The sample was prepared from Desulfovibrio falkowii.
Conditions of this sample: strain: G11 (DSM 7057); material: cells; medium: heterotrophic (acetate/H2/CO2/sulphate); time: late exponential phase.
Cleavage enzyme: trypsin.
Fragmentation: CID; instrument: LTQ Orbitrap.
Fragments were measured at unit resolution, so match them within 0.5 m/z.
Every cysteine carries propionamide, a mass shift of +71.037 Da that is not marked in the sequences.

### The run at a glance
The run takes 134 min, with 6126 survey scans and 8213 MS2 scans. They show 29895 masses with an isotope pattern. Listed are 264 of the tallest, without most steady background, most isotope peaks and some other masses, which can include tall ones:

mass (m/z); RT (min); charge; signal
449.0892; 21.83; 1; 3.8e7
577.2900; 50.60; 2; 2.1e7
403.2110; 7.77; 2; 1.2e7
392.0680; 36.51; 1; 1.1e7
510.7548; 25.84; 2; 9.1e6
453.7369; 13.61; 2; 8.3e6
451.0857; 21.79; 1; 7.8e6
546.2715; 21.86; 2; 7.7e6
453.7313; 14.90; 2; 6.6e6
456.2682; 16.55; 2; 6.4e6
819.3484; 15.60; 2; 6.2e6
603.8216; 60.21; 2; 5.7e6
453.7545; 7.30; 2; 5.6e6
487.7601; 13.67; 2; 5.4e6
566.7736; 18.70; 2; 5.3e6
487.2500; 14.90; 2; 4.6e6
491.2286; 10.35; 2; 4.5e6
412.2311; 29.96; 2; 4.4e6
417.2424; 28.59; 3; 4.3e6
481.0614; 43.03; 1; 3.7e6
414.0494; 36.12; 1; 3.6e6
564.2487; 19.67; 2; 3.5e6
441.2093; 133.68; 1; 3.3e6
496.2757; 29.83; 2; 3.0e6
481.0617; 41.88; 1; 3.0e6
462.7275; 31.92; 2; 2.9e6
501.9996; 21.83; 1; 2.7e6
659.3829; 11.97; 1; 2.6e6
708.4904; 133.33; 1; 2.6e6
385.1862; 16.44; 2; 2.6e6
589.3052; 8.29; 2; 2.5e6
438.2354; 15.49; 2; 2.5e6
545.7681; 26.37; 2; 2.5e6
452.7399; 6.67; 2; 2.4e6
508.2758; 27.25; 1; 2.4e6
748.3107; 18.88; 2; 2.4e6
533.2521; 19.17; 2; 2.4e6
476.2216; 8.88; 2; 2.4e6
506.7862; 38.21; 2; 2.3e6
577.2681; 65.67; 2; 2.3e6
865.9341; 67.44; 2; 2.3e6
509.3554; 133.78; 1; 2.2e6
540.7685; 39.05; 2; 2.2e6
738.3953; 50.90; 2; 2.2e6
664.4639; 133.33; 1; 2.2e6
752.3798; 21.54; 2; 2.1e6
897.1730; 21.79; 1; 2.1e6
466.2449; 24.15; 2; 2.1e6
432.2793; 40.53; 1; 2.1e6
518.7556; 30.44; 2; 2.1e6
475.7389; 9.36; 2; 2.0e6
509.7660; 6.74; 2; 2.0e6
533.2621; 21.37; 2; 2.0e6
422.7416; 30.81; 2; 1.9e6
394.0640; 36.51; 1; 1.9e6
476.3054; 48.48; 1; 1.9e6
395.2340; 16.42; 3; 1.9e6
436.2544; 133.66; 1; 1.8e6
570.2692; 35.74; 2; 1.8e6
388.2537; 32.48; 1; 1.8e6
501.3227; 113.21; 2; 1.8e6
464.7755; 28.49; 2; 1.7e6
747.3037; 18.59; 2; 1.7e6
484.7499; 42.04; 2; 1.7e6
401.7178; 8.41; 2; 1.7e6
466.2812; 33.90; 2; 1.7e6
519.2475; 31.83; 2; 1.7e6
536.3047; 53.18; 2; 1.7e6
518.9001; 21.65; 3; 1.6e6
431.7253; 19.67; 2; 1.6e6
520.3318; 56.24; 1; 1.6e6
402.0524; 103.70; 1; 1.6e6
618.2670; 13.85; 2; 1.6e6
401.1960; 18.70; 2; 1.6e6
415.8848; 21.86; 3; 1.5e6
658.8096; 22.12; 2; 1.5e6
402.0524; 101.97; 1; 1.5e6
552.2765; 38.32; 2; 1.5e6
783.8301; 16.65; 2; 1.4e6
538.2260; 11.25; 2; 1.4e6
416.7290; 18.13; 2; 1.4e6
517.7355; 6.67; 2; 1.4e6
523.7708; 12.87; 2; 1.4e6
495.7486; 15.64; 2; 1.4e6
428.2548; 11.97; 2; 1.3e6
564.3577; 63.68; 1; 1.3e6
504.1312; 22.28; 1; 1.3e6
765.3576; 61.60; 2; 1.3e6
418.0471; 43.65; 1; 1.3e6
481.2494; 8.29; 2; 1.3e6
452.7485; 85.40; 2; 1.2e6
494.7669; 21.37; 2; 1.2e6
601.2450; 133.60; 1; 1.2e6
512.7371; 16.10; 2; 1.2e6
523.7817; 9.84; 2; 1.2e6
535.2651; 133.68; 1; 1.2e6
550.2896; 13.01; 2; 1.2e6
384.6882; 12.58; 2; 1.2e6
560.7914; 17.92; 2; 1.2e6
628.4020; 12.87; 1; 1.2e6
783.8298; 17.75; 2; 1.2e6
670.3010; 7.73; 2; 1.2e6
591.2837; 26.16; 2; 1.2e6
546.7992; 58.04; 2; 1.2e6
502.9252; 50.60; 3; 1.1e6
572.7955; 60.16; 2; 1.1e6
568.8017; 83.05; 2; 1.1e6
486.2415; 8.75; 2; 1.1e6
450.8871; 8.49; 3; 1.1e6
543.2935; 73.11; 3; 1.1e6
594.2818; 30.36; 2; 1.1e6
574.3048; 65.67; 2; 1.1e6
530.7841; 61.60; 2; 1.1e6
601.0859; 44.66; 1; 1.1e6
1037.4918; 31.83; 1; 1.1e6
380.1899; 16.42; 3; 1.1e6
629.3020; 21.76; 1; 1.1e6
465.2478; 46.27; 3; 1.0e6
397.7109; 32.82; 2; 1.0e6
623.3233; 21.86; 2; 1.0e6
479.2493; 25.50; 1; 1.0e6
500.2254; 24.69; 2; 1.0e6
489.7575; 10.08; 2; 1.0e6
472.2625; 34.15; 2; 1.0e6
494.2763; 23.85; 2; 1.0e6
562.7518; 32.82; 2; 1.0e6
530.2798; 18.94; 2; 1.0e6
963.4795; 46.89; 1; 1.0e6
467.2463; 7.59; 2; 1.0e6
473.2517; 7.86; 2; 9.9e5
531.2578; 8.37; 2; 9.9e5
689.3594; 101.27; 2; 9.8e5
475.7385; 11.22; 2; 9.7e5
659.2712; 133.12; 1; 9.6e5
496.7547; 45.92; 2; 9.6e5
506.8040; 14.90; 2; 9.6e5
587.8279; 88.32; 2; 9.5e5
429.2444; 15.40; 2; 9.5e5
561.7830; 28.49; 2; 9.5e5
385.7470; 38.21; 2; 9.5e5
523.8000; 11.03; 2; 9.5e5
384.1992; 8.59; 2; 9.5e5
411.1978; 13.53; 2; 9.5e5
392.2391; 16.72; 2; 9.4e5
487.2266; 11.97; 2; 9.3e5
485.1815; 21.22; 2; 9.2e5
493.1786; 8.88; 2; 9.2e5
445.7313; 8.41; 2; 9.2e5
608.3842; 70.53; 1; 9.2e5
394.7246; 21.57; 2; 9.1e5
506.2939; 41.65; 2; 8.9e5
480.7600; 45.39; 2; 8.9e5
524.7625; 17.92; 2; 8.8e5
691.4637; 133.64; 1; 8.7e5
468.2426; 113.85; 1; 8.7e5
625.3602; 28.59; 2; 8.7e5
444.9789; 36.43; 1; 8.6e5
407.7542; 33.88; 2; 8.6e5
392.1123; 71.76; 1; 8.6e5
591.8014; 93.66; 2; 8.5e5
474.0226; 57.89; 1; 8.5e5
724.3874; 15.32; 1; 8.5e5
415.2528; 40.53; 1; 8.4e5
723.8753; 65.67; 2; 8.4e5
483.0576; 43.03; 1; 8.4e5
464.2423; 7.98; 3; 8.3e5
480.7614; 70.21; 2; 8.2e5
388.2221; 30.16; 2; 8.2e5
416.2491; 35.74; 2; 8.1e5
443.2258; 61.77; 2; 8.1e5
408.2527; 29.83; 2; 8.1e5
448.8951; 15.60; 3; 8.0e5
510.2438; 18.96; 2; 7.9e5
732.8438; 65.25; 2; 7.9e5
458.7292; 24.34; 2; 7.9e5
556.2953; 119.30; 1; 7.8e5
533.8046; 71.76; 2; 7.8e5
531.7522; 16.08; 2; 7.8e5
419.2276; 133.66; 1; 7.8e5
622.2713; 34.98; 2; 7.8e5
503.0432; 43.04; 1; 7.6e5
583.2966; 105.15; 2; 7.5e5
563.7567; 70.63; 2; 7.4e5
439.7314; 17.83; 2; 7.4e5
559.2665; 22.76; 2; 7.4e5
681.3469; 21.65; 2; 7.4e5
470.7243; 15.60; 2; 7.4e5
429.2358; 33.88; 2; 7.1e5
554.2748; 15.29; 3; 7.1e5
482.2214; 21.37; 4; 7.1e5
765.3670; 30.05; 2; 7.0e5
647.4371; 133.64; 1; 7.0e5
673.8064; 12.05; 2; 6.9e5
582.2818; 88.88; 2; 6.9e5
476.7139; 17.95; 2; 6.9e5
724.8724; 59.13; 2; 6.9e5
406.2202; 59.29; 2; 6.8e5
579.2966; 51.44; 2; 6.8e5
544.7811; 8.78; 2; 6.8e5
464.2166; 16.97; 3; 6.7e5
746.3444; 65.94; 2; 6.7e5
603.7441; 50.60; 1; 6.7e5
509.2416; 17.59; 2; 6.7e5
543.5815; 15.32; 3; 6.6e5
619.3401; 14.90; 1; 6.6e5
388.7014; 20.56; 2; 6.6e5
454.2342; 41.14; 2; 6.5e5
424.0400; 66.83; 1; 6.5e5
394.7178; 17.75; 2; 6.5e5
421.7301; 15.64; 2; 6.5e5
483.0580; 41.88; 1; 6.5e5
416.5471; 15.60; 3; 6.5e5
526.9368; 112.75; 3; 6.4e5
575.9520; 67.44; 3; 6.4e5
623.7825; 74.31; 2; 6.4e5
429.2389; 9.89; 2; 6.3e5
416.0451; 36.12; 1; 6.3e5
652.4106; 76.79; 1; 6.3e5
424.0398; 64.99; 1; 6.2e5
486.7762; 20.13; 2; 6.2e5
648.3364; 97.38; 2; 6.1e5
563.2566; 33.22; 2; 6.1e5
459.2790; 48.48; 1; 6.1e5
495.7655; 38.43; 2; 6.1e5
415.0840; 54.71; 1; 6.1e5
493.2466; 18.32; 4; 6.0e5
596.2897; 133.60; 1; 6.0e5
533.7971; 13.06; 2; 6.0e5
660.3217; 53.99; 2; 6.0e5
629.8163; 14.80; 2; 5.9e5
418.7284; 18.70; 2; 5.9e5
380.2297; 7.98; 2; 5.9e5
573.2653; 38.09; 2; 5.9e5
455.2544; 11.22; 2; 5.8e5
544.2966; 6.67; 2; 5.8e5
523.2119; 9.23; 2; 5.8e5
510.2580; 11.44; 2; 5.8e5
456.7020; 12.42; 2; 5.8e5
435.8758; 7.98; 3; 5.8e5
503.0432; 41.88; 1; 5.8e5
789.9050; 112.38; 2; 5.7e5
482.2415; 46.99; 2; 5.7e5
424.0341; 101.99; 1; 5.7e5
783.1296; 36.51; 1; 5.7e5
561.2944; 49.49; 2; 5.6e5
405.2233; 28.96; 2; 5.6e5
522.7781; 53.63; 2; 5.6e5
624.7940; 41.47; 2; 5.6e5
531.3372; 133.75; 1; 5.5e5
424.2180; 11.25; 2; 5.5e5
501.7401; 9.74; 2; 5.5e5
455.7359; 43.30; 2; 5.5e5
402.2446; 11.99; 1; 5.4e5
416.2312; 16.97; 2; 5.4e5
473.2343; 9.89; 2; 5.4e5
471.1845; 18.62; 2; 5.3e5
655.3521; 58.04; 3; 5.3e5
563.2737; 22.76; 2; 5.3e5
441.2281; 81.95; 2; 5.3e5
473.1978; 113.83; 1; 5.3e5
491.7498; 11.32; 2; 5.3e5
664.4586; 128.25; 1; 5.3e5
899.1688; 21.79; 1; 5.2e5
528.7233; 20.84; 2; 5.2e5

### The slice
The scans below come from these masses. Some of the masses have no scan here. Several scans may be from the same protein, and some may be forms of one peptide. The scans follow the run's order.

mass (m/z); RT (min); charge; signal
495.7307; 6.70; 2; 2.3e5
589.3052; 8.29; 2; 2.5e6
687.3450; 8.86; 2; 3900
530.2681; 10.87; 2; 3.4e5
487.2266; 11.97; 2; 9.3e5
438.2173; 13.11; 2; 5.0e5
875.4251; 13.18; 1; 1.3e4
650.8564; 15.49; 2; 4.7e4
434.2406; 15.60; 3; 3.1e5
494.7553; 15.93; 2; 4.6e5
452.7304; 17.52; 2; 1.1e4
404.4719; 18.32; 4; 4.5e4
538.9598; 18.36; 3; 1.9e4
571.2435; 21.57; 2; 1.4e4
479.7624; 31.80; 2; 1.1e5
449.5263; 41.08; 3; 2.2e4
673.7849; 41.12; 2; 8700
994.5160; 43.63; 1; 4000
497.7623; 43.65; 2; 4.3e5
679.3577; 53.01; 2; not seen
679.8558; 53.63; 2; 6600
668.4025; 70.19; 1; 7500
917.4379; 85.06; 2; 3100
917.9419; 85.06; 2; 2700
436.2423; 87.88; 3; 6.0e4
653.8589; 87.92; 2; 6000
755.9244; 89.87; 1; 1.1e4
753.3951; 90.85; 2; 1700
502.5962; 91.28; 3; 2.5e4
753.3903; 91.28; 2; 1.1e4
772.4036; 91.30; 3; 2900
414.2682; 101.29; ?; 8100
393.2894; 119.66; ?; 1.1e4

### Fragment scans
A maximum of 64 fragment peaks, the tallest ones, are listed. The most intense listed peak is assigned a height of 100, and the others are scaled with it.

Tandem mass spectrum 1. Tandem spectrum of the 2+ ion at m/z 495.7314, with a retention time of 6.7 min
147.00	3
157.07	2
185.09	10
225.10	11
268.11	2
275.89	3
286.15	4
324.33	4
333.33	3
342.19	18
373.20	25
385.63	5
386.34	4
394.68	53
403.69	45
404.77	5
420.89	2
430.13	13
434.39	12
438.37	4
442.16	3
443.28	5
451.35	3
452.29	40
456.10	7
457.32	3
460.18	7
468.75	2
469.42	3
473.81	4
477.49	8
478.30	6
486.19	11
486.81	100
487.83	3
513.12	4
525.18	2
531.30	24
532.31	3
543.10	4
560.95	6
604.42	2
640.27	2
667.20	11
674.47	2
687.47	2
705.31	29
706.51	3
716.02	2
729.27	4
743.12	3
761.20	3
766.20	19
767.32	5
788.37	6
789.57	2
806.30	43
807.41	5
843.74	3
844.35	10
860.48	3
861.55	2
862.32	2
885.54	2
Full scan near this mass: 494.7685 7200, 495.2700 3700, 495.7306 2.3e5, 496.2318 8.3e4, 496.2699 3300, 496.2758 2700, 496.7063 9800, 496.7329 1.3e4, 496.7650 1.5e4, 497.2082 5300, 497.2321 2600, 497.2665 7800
Best match: SPTCTPADK - 99%
From: inorganic diphosphatase (Defa_15280, A0ABQ0E8F7)
Marked peaks: 486.81: parent-H2O(2+), 394.68: y7-H2O(2+), 403.69: y7(2+), 806.30: y7, 452.29: y8(2+), 705.31: y6, 531.30: y5, 430.13: y4, 844.35: b8, 185.09: b2, 460.18: b4, 788.37: y7-H2O, 807.41: y7 isotope, 286.15: b3, 729.27: b7, 532.31: y5 isotope, 147.00: y1, 442.16: b4-H2O, 157.07: a2, 268.11: b3-H2O, 640.27: b6-H2O

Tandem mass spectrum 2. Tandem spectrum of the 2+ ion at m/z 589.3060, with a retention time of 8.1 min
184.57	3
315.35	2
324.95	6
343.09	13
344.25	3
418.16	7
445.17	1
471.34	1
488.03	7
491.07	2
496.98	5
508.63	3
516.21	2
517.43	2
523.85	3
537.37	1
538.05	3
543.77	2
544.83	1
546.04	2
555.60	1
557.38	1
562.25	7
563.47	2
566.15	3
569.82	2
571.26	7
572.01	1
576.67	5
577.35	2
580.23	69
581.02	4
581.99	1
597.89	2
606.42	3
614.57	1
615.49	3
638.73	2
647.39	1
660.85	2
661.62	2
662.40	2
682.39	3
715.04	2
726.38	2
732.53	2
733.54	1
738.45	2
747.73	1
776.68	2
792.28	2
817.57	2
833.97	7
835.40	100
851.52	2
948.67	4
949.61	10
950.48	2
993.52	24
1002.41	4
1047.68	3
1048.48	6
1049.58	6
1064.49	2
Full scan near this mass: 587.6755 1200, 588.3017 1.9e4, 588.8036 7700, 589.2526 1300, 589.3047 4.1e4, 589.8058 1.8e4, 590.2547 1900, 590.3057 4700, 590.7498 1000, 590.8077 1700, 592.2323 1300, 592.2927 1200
Best match: IAGTPSSTGTASK - 99%
From: Bacterioferritin (Defa_09500, A0ABQ0E6V6)
Marked peaks: 835.40: y9, 580.23: parent-H2O(2+), 993.52: y11, 343.09: b4, 418.16: y9(2+), 738.45: y8, 1064.49: y12

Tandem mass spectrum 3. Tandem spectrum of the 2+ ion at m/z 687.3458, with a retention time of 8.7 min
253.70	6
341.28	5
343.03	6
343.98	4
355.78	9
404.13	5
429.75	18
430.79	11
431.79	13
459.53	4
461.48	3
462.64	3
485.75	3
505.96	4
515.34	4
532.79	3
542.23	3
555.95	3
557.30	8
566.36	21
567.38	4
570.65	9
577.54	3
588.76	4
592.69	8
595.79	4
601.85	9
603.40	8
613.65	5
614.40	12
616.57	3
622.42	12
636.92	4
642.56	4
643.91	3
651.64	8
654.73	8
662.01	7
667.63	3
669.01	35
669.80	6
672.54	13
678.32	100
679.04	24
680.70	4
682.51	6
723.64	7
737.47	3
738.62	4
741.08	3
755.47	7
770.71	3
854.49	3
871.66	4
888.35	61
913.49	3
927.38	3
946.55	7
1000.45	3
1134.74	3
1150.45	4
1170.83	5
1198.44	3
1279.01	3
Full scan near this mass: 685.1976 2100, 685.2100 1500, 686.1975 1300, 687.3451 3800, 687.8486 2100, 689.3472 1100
Best match: ELGGEPTTQKEGK - 95%
From: Bacterioferritin (Defa_09500, A0ABQ0E6V6)
Marked peaks: 678.32: parent-H2O(2+), 888.35: y8, 566.36: y11(2+), 1000.45: y9-NH3, 913.49: b9

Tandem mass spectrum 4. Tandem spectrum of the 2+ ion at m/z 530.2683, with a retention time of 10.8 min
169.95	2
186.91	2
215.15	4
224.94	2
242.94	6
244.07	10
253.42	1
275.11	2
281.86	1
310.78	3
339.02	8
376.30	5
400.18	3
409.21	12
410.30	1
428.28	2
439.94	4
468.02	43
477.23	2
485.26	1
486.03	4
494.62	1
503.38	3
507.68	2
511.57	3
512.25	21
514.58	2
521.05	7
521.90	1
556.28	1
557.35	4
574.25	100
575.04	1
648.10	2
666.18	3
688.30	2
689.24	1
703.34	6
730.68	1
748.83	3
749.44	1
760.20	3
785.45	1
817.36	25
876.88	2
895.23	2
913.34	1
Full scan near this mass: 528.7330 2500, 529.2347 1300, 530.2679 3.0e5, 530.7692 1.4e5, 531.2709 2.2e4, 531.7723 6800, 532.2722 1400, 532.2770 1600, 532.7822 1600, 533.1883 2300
Best match: ELGGEPTTQK - 99%
From: Bacterioferritin (Defa_09500, A0ABQ0E6V6)
Marked peaks: 574.25: y5, 468.02: b5-H2O, 817.36: y8, 409.21: y8(2+), 339.02: b4-H2O, 242.94: b2, 703.34: y6, 376.30: y3, 486.03: b5, 215.15: a2, 557.35: y5-NH3, 760.20: y7, 666.18: b7-H2O, 400.18: y8-H2O(2+), 275.11: y2

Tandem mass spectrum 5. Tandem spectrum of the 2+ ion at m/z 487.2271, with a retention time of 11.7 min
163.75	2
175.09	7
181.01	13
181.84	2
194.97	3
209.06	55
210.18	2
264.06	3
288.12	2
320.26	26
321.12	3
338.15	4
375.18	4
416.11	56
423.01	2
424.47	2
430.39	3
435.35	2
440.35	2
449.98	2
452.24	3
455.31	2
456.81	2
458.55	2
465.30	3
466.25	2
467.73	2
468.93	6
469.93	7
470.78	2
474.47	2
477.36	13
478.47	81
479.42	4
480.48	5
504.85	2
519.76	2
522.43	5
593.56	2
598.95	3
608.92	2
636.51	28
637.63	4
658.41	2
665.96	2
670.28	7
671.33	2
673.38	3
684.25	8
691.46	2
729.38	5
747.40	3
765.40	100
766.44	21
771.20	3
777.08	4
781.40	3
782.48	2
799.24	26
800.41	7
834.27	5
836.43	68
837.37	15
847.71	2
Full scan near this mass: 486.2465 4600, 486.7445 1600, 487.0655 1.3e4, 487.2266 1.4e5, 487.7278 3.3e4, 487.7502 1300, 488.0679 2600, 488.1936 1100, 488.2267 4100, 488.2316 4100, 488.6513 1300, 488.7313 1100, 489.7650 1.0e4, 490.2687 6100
Best match: HAENFAER - 99%
From: Bacterioferritin (Defa_09500, A0ABQ0E6V6)
Marked peaks: 765.40: y6, 478.47: parent-H2O(2+), 836.43: y7, 209.06: b2, 636.51: y5, 799.24: b7, 320.26: b3-H2O, 766.44: y6 isotope, 837.37: y7 isotope, 181.01: a2, 670.28: b6, 175.09: y1, 800.41: b7 isotope, 375.18: y3, 637.63: y5 isotope, 338.15: b3, 747.40: y6-H2O, 452.24: b4, 781.40: b7-H2O, 671.33: b6 isotope, 782.48: b7-H2O isotope

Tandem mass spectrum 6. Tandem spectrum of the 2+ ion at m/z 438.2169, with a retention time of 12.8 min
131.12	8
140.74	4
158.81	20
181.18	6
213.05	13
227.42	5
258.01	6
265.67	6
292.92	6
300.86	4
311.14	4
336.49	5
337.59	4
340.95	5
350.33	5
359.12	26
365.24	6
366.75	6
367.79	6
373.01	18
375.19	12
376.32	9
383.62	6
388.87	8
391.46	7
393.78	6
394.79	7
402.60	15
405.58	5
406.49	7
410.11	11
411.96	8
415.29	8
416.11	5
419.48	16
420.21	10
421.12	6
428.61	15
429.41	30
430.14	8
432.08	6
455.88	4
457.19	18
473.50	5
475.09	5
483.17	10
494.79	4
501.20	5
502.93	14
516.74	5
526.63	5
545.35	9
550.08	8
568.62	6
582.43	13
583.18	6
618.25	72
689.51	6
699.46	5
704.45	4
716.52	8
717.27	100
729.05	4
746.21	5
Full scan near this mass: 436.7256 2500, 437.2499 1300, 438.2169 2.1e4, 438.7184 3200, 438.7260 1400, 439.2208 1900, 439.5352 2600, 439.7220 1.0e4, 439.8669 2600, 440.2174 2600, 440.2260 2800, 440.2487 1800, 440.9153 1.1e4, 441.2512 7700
Best match: SAVDGAPMK - 99%
From: inorganic diphosphatase (Defa_15280, A0ABQ0E8F7)
Marked peaks: 717.27: y7, 618.25: y6, 429.41: parent-H2O(2+), 359.12: y7(2+), 158.81: b2, 373.01: b4, 375.19: y3, 483.17: b6-H2O, 411.96: b5-H2O, 430.14: b5, 131.12: a2, 258.01: b3, 501.20: b6

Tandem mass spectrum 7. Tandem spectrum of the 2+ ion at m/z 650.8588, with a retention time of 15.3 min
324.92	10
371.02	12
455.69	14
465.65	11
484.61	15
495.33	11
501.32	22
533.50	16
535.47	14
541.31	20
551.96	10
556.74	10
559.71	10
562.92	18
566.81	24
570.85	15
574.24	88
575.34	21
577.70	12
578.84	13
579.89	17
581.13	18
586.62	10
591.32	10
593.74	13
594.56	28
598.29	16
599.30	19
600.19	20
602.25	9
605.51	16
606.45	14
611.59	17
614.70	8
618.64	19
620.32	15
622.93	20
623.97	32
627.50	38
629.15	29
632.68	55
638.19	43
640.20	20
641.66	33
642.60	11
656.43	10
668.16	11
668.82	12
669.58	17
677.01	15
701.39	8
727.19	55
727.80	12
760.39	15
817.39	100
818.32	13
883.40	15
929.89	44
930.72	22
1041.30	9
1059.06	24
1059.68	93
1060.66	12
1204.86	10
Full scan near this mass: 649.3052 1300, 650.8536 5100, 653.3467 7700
Relative to scan 4, the neutral mass is about 241.18 Da heavier. Shared peaks include that scan's y5, y7 and y8. Moved by the same mass: that scan's b5 to 727.19 (b7 here).
Best match: IKELGGEPTTQK - 99%
From: Bacterioferritin (Defa_09500, A0ABQ0E6V6)
Marked peaks: 817.39: y8, 1059.68: y10, 574.24: y5, 727.19: b7, 641.66: parent-H2O(2+), 594.56: y11(2+), 575.34: y5 isotope, 541.31: b5, 598.29: b6, 760.39: y7, 818.32: y8 isotope, 371.02: b3, 1060.66: y10 isotope

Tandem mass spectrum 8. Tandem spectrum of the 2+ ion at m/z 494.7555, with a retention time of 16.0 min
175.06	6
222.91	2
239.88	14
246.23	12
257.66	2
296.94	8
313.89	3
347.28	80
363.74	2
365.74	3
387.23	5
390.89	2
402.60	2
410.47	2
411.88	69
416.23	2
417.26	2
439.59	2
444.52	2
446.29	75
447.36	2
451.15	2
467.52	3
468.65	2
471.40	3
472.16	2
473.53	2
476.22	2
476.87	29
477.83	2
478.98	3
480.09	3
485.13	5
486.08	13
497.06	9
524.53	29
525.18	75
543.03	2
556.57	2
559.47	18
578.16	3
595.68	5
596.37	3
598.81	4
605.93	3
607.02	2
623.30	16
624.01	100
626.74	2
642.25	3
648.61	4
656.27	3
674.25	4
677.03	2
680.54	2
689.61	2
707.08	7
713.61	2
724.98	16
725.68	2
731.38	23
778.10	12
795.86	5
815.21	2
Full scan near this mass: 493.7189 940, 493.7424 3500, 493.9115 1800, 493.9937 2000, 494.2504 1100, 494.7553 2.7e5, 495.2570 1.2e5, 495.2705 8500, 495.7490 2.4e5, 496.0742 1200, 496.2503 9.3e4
Best match: EQGDIVTAR - 99%
From: Bacterioferritin (Defa_09500, A0ABQ0E6V6)
Marked peaks: 347.28: y3, 525.18: b5-H2O, 446.29: y4, 731.38: y7, 559.47: y5, 239.88: b2-H2O, 486.08: parent-H2O(2+), 246.23: y2, 175.06: y1, 674.25: y6, 642.25: b6, 447.36: y4 isotope

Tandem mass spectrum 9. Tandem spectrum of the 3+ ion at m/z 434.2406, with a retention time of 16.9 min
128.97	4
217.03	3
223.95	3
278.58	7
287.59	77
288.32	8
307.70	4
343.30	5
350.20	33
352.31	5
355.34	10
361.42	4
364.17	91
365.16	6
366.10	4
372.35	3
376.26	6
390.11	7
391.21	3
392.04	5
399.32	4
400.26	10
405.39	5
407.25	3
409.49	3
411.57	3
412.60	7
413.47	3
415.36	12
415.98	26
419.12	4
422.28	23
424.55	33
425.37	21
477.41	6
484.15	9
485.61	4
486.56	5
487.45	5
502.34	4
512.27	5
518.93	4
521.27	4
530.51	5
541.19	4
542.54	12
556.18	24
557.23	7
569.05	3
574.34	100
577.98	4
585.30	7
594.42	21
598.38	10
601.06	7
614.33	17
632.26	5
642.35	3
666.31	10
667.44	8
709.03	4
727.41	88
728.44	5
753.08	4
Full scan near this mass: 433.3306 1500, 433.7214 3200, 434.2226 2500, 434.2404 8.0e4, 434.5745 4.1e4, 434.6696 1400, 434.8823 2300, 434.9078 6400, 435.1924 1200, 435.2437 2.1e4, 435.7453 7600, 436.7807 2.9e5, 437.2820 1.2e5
Same neutral mass as scan 7, in a different charge state, but 2 min later. Recurring here: scan 7's b6, b7, y5 and y11(2+).
Best match: IKELGGEPTTQK - 99%
From: Bacterioferritin (Defa_09500, A0ABQ0E6V6)
Marked peaks: 574.34: y5, 364.17: b7(2+), 727.41: b7, 287.59: y5(2+), 556.18: y5-H2O, 594.42: y11(2+), 400.26: y8-H2O(2+), 598.38: b6, 355.34: b7-H2O(2+), 484.15: b4, 557.23: y5-H2O isotope, 477.41: y4, 376.26: y3, 352.31: y6(2+), 728.44: b7 isotope

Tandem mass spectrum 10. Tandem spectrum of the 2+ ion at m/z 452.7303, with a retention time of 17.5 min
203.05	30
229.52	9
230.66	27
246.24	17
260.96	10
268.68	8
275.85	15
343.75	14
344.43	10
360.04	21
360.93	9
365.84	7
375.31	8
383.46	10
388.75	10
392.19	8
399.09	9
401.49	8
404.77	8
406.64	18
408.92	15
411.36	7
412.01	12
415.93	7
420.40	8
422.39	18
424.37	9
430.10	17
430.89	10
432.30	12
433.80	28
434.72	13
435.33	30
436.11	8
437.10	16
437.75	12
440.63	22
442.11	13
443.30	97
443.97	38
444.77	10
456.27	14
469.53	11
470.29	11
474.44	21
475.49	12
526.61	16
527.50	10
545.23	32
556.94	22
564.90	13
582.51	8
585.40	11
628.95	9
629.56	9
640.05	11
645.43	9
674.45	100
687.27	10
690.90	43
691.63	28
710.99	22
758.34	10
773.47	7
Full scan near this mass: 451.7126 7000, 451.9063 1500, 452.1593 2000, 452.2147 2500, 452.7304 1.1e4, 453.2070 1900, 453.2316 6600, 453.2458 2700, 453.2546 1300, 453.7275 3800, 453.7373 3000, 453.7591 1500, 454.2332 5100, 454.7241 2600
Best match: MVEAVEAR - 99%
From: 2,3-bisphosphoglycerate-independent phosphoglycerate mutase (gpmI, A0ABQ0EA53)
Marked peaks: 674.45: y6, 443.30: parent-H2O(2+), 545.23: y5, 203.05: a2, 474.44: y4, 360.04: b3, 246.24: y2, 375.31: y3, 773.47: y7

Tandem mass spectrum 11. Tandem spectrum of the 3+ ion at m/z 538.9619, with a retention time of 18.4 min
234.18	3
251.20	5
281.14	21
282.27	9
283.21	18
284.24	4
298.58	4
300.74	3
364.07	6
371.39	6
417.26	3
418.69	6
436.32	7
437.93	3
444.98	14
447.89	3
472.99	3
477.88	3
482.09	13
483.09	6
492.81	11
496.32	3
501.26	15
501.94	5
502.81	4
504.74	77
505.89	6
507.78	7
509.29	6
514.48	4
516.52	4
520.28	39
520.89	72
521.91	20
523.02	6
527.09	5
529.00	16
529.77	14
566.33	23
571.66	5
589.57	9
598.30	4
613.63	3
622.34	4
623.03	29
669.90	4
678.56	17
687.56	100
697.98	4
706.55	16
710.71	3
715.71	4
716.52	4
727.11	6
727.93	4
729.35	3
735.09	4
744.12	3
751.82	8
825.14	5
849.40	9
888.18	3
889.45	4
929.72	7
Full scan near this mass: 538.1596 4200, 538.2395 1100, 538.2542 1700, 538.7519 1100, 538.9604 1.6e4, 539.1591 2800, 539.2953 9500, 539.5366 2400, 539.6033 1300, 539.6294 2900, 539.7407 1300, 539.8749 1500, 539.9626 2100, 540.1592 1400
Relative to scan 9, this peptide measures about 314.16 Da heavier. Shared peaks include scan 9's b6. Moved by the same mass, divided by the ion's charge: scan 9's y5(2+) to 444.98 (y8(2+) here), y6(2+) to 509.29 (y9(2+) here).
Best match: IKELGGEPTTQKEGK - 99%
From: Bacterioferritin (Defa_09500, A0ABQ0E6V6)
Marked peaks: 687.56: y13(2+), 504.74: b10-H2O(2+), 623.03: y12(2+), 566.33: y11(2+), 678.56: y13-H2O(2+), 706.55: b13(2+), 529.00: y10-H2O(2+), 444.98: y8(2+), 589.57: y5, 509.29: y9(2+), 598.30: b6

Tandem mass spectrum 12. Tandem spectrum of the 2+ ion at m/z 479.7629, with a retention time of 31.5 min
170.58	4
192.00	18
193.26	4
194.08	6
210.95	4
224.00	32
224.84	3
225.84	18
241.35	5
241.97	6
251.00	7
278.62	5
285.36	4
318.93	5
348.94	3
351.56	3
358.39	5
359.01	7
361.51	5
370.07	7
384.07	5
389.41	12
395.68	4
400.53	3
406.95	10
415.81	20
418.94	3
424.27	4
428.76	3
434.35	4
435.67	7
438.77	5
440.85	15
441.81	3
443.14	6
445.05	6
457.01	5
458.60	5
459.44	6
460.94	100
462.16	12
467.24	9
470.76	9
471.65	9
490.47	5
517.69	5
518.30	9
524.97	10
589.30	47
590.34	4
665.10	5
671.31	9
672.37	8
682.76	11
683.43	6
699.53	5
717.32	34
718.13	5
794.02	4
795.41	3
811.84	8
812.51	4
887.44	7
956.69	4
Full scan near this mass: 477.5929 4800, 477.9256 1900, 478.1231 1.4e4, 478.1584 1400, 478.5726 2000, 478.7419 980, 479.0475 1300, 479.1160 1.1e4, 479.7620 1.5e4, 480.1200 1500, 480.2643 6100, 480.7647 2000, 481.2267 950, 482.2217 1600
Best match: AGLQAEIEK - 99%
From: inorganic diphosphatase (Defa_15280, A0ABQ0E8F7)
Marked peaks: 589.30: y5, 717.32: y6, 224.00: b3-H2O, 415.81: y7(2+), 389.41: y3, 470.76: parent-H2O(2+), 518.30: y4, 370.07: b4, 887.44: y8, 683.43: b7, 241.97: b3, 718.13: y6 isotope, 424.27: b5-NH3, 590.34: y5 isotope, 795.41: b8-NH3

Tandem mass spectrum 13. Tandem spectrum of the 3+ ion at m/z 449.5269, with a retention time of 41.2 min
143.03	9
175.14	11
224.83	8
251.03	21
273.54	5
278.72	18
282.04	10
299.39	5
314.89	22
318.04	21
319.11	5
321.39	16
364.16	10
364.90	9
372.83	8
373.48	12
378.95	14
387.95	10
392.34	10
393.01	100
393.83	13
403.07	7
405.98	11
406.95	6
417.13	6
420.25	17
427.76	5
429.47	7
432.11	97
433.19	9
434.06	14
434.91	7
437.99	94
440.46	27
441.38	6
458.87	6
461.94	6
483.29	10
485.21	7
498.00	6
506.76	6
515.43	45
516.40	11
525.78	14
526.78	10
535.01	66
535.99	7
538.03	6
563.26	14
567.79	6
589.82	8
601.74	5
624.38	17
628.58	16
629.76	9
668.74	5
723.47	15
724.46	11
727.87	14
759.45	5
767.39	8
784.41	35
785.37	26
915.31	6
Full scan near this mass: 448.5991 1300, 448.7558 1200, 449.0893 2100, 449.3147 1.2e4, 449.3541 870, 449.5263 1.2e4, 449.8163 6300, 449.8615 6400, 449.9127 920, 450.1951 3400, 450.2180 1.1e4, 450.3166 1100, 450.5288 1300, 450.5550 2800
Best match: DYKDFDMNGNK - 98%
From: inorganic diphosphatase (Defa_15280, A0ABQ0E8F7)
Marked peaks: 393.01: b6(2+), 432.11: y4, 535.01: y9(2+), 515.43: b8(2+), 784.41: b6, 318.04: y3, 251.03: a2, 563.26: y5, 525.78: y9-H2O(2+), 282.04: y5(2+), 433.19: y4 isotope, 915.31: b7

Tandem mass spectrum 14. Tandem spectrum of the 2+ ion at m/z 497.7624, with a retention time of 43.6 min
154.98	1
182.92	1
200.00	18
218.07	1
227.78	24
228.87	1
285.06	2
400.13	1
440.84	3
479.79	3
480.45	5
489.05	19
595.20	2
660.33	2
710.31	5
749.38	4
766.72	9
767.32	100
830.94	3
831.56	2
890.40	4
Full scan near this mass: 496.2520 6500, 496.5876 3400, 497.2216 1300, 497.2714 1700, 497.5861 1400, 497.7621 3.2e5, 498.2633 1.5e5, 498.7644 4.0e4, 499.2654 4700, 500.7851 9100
Best match: NLGDTYLAK - 99%
From: Bacterioferritin (Defa_09500, A0ABQ0E6V6)
Marked peaks: 767.32: y7, 200.00: a2 or y2-H2O, 710.31: y6, 440.84: y8(2+), 285.06: b3, 218.07: y2, 400.13: b4

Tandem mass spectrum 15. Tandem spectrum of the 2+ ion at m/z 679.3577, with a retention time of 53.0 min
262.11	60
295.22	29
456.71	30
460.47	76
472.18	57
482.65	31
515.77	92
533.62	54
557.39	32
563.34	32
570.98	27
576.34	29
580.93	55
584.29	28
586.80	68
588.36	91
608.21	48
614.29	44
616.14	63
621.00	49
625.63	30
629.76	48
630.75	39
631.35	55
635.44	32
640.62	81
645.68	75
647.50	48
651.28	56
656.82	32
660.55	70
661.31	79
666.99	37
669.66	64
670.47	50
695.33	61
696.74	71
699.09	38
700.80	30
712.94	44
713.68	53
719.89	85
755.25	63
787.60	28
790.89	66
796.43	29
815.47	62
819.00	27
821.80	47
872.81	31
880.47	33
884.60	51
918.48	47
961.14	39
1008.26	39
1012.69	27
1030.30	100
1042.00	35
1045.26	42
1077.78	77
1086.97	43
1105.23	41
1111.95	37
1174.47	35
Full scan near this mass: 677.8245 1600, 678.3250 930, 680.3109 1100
Best match: EAVDQGLGQVVSR - 98%
From: 2,3-bisphosphoglycerate-independent phosphoglycerate mutase (gpmI, A0ABQ0EA53)
Marked peaks: 588.36: y5, 460.47: y4, 645.68: y6, 815.47: y8, 262.11: y2

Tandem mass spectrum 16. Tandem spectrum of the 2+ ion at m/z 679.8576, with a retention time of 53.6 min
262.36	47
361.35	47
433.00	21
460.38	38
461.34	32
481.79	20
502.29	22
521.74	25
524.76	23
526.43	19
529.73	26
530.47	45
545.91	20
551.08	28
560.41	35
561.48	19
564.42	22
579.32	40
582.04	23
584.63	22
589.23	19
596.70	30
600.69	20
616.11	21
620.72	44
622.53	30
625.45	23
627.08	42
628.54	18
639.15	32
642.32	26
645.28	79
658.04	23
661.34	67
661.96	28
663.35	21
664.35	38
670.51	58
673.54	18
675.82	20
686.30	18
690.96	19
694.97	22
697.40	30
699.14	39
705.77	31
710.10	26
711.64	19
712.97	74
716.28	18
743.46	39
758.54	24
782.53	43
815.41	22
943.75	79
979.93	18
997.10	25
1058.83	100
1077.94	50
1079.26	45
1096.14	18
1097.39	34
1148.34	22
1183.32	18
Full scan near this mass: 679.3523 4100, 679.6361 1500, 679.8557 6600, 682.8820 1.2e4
Best match: EAVDQGLGQVVSR as its M+1 isotope - 99%
From: 2,3-bisphosphoglycerate-independent phosphoglycerate mutase (gpmI, A0ABQ0EA53)
Marked peaks: 1058.83: y10, 943.75: y9, 645.28: y6, 670.51: parent-H2O(2+), 361.35: y3, 262.36: y2, 579.32: y11(2+), 460.38: y4, 758.54: y7, 815.41: y8, 526.43: b5-NH3, 628.54: y6-NH3

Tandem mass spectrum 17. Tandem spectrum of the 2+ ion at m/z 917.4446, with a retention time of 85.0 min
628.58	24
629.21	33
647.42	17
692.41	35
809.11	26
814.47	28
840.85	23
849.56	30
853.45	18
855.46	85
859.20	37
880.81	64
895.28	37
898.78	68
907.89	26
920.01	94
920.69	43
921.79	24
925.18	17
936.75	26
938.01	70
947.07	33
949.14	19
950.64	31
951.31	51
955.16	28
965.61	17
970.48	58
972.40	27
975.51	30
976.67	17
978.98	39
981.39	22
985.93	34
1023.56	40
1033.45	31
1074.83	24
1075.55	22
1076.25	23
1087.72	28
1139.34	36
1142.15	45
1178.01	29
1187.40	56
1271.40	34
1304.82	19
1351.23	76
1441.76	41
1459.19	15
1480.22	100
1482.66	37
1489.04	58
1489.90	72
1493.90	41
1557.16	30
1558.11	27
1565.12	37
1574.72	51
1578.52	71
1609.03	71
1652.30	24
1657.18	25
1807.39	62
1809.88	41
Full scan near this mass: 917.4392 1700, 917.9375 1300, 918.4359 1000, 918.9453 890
Best match: EGSEMLIVSDDPSVVEK - 35%; or other - 65%
From: inorganic diphosphatase (Defa_15280, A0ABQ0E8F7), if the peptide is right
Marked peaks: 1187.40: y11, 629.21: b6-H2O, 975.51: y9, 647.42: b6, 976.67: y9 isotope

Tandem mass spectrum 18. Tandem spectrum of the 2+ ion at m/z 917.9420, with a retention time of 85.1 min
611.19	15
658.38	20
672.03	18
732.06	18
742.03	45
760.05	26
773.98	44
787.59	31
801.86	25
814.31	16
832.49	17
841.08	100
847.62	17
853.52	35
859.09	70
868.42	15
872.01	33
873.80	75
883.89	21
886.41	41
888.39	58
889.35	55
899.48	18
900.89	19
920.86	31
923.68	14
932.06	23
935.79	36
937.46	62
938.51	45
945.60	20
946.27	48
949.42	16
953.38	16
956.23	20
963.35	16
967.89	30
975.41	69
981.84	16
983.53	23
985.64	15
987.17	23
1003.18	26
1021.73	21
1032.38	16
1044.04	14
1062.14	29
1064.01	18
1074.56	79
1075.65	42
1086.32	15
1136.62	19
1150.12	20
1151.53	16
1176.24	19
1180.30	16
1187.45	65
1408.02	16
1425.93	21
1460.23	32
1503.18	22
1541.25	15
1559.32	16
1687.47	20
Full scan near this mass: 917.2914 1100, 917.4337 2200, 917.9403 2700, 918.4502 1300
Best match: EGSEMLIVSDDPSVVEK as its M+1 isotope - 80%; or other - 20%
From: inorganic diphosphatase (Defa_15280, A0ABQ0E8F7), if the peptide is right
Marked peaks: 1074.56: y10, 859.09: b8, 975.41: y9, 1187.45: y11, 888.39: y8, 946.27: b9, 1075.65: y10 isotope, 760.05: b7, 658.38: y6, 1176.24: b11, 732.06: a7

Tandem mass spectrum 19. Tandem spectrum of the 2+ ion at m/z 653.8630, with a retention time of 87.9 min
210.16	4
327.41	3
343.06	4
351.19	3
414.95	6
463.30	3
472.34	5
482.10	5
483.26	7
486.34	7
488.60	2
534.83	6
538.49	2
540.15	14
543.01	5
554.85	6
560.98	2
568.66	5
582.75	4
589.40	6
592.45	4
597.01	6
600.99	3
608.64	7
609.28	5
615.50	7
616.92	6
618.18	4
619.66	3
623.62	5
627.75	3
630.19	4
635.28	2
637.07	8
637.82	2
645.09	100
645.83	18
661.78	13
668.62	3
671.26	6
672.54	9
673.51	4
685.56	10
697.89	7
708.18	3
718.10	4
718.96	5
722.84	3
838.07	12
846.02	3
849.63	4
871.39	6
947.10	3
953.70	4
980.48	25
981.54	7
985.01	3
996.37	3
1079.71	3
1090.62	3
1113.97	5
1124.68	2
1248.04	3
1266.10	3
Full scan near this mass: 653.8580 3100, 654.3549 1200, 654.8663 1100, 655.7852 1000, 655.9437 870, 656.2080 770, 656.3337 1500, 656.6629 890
Best match: QVVPNFEKAFK - 95%
From: inorganic diphosphatase (Defa_15280, A0ABQ0E8F7)
Marked peaks: 645.09: parent-H2O(2+), 980.48: y8, 645.83: parent-NH3(2+), 540.15: y9(2+), 685.56: b6, 981.54: y8 isotope, 210.16: b2-H2O, 1079.71: y9, 538.49: b5

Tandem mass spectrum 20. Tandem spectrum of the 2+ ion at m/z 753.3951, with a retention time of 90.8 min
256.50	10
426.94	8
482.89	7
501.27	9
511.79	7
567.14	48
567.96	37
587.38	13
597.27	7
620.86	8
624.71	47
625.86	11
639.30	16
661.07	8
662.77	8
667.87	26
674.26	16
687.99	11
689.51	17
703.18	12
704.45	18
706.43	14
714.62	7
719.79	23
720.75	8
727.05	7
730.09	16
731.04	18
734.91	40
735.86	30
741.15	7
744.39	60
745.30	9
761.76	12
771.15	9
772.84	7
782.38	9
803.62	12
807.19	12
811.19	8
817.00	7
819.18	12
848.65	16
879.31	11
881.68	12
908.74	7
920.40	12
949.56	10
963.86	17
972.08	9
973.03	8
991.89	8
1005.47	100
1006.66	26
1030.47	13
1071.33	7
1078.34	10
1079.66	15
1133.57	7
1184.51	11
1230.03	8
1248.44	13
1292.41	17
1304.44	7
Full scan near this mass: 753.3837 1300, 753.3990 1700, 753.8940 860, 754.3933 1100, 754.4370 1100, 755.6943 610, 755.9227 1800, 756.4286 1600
Against scan 6, the neutral mass is about 630.36 Da heavier. Recurring here: that scan's b6. Moved by the same mass, divided by the ion's charge: that scan's y3 to 1005.47 (y8 here), y6 to 1248.44 (y11 here), y7(2+) to 674.26 (y12(2+) here).
Best match: SAVDGAPMKDLVFR - 99%
From: inorganic diphosphatase (Defa_15280, A0ABQ0E8F7)
Marked peaks: 1005.47: y8, 744.39: parent-H2O(2+), 567.14: y10(2+), 624.71: y11(2+), 1006.66: y8 isotope, 674.26: y12(2+), 1248.44: y11, 1184.51: b12, 501.27: b6, 1133.57: y10, 908.74: y7

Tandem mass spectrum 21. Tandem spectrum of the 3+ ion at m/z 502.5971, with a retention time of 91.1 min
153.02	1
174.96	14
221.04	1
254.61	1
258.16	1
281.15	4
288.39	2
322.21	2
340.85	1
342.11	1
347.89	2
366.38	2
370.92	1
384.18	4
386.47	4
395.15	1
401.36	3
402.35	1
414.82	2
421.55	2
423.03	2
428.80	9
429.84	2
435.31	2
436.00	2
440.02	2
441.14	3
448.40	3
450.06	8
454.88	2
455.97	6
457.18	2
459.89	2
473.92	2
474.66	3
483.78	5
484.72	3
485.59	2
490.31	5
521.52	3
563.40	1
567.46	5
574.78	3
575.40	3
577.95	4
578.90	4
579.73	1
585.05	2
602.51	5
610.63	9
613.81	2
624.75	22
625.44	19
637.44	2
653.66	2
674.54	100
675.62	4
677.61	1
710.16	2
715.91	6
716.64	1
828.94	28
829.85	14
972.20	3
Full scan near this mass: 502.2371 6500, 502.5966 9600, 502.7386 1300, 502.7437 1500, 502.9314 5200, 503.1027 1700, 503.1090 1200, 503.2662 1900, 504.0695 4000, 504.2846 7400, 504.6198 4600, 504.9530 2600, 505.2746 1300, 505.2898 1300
Same neutral mass as scan 20, at another charge and at about the same time. Recurring here: that scan's y10(2+), y11(2+) and y12(2+).
Best match: SAVDGAPMKDLVFR - 99%
From: inorganic diphosphatase (Defa_15280, A0ABQ0E8F7)
Marked peaks: 674.54: y12(2+), 624.75: y11(2+), 174.96: y1, 450.06: y12(3+), 567.46: y10(2+), 322.21: y2

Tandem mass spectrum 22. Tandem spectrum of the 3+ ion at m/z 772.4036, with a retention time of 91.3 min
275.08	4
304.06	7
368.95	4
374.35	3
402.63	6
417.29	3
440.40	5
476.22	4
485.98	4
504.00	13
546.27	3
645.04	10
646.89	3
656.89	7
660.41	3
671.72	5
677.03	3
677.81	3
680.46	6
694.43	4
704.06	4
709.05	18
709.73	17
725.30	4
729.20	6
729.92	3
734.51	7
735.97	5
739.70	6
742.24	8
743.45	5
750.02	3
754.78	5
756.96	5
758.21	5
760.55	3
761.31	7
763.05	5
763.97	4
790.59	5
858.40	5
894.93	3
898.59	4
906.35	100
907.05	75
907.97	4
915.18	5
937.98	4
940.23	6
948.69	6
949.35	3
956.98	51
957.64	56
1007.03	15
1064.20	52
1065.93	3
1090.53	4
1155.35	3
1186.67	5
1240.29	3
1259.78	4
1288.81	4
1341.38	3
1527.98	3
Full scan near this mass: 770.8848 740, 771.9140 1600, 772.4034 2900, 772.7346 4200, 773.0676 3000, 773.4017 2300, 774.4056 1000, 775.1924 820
Best match: GMDVTPVAQGAPTPETEFVLKK - 99%
From: inorganic diphosphatase (Defa_15280, A0ABQ0E8F7)
Marked peaks: 906.35: y17(2+), 1064.20: y20(2+), 956.98: y18(2+), 709.05: y13(2+), 709.73: y20(3+), 1007.03: y19(2+), 504.00: b5, 645.04: y11(2+), 304.06: b3, 680.46: y12(2+), 1288.81: y11, 1090.53: y9, 275.08: y2

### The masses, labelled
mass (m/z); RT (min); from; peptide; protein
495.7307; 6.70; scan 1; SPTCTPADK; inorganic diphosphatase (A0ABQ0E8F7)
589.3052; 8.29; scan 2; IAGTPSSTGTASK; Bacterioferritin (A0ABQ0E6V6)
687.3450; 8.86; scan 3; ELGGEPTTQKEGK; Bacterioferritin (A0ABQ0E6V6)
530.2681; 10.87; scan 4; ELGGEPTTQK; Bacterioferritin (A0ABQ0E6V6)
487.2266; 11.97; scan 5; HAENFAER; Bacterioferritin (A0ABQ0E6V6)
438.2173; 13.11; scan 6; SAVDGAPMK; inorganic diphosphatase (A0ABQ0E8F7)
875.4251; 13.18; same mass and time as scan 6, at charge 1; SAVDGAPMK; inorganic diphosphatase (A0ABQ0E8F7)
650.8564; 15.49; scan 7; IKELGGEPTTQK; Bacterioferritin (A0ABQ0E6V6)
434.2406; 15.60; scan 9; IKELGGEPTTQK; Bacterioferritin (A0ABQ0E6V6)
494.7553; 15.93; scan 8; EQGDIVTAR; Bacterioferritin (A0ABQ0E6V6)
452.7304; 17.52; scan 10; MVEAVEAR; gpmI
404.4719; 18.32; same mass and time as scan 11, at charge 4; IKELGGEPTTQKEGK; Bacterioferritin (A0ABQ0E6V6)
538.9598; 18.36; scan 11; IKELGGEPTTQKEGK; Bacterioferritin (A0ABQ0E6V6)
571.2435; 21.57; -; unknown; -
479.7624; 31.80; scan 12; AGLQAEIEK; inorganic diphosphatase (A0ABQ0E8F7)
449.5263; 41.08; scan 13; DYKDFDMNGNK; inorganic diphosphatase (A0ABQ0E8F7)
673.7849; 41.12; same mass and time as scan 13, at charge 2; DYKDFDMNGNK; inorganic diphosphatase (A0ABQ0E8F7)
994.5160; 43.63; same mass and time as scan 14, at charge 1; NLGDTYLAK; Bacterioferritin (A0ABQ0E6V6)
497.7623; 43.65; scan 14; NLGDTYLAK; Bacterioferritin (A0ABQ0E6V6)
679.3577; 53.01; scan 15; EAVDQGLGQVVSR; gpmI
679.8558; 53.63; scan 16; EAVDQGLGQVVSR as its M+1 isotope; gpmI
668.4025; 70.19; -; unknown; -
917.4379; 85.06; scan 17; EGSEMLIVSDDPSVVEK (only a guess); inorganic diphosphatase (A0ABQ0E8F7), if the peptide is right
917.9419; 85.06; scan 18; EGSEMLIVSDDPSVVEK as its M+1 isotope (uncertain); inorganic diphosphatase (A0ABQ0E8F7), if the peptide is right
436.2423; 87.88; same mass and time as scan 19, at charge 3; QVVPNFEKAFK; inorganic diphosphatase (A0ABQ0E8F7)
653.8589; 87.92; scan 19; QVVPNFEKAFK; inorganic diphosphatase (A0ABQ0E8F7)
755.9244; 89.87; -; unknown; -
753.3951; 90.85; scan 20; SAVDGAPMKDLVFR; inorganic diphosphatase (A0ABQ0E8F7)
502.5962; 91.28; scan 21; SAVDGAPMKDLVFR; inorganic diphosphatase (A0ABQ0E8F7)
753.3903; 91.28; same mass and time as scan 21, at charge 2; SAVDGAPMKDLVFR; inorganic diphosphatase (A0ABQ0E8F7)
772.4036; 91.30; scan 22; GMDVTPVAQGAPTPETEFVLKK; inorganic diphosphatase (A0ABQ0E8F7)
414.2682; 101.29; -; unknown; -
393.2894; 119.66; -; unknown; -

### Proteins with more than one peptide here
- Scans 1, 6, 12, 13, 19, 20, 21 and 22: 7 peptides of inorganic diphosphatase (Defa_15280, A0ABQ0E8F7). These scans cover residues 30-51, 152-160, 187-211, 230-238 and 295-305 of its 305 residues. Scans 17 and 18 may belong here too.
- Scans 2, 3, 4, 5, 7, 8, 9, 11 and 14: 8 peptides of Bacterioferritin (Defa_09500, A0ABQ0E6V6). These scans cover residues 59-81, 115-123 and 148-169 of its 179 residues.
- Scans 10, 15 and 16: 2 peptides of 2,3-bisphosphoglycerate-independent phosphoglycerate mutase (gpmI, A0ABQ0EA53). These scans cover residues 305-317 and 423-430 of its 521 residues.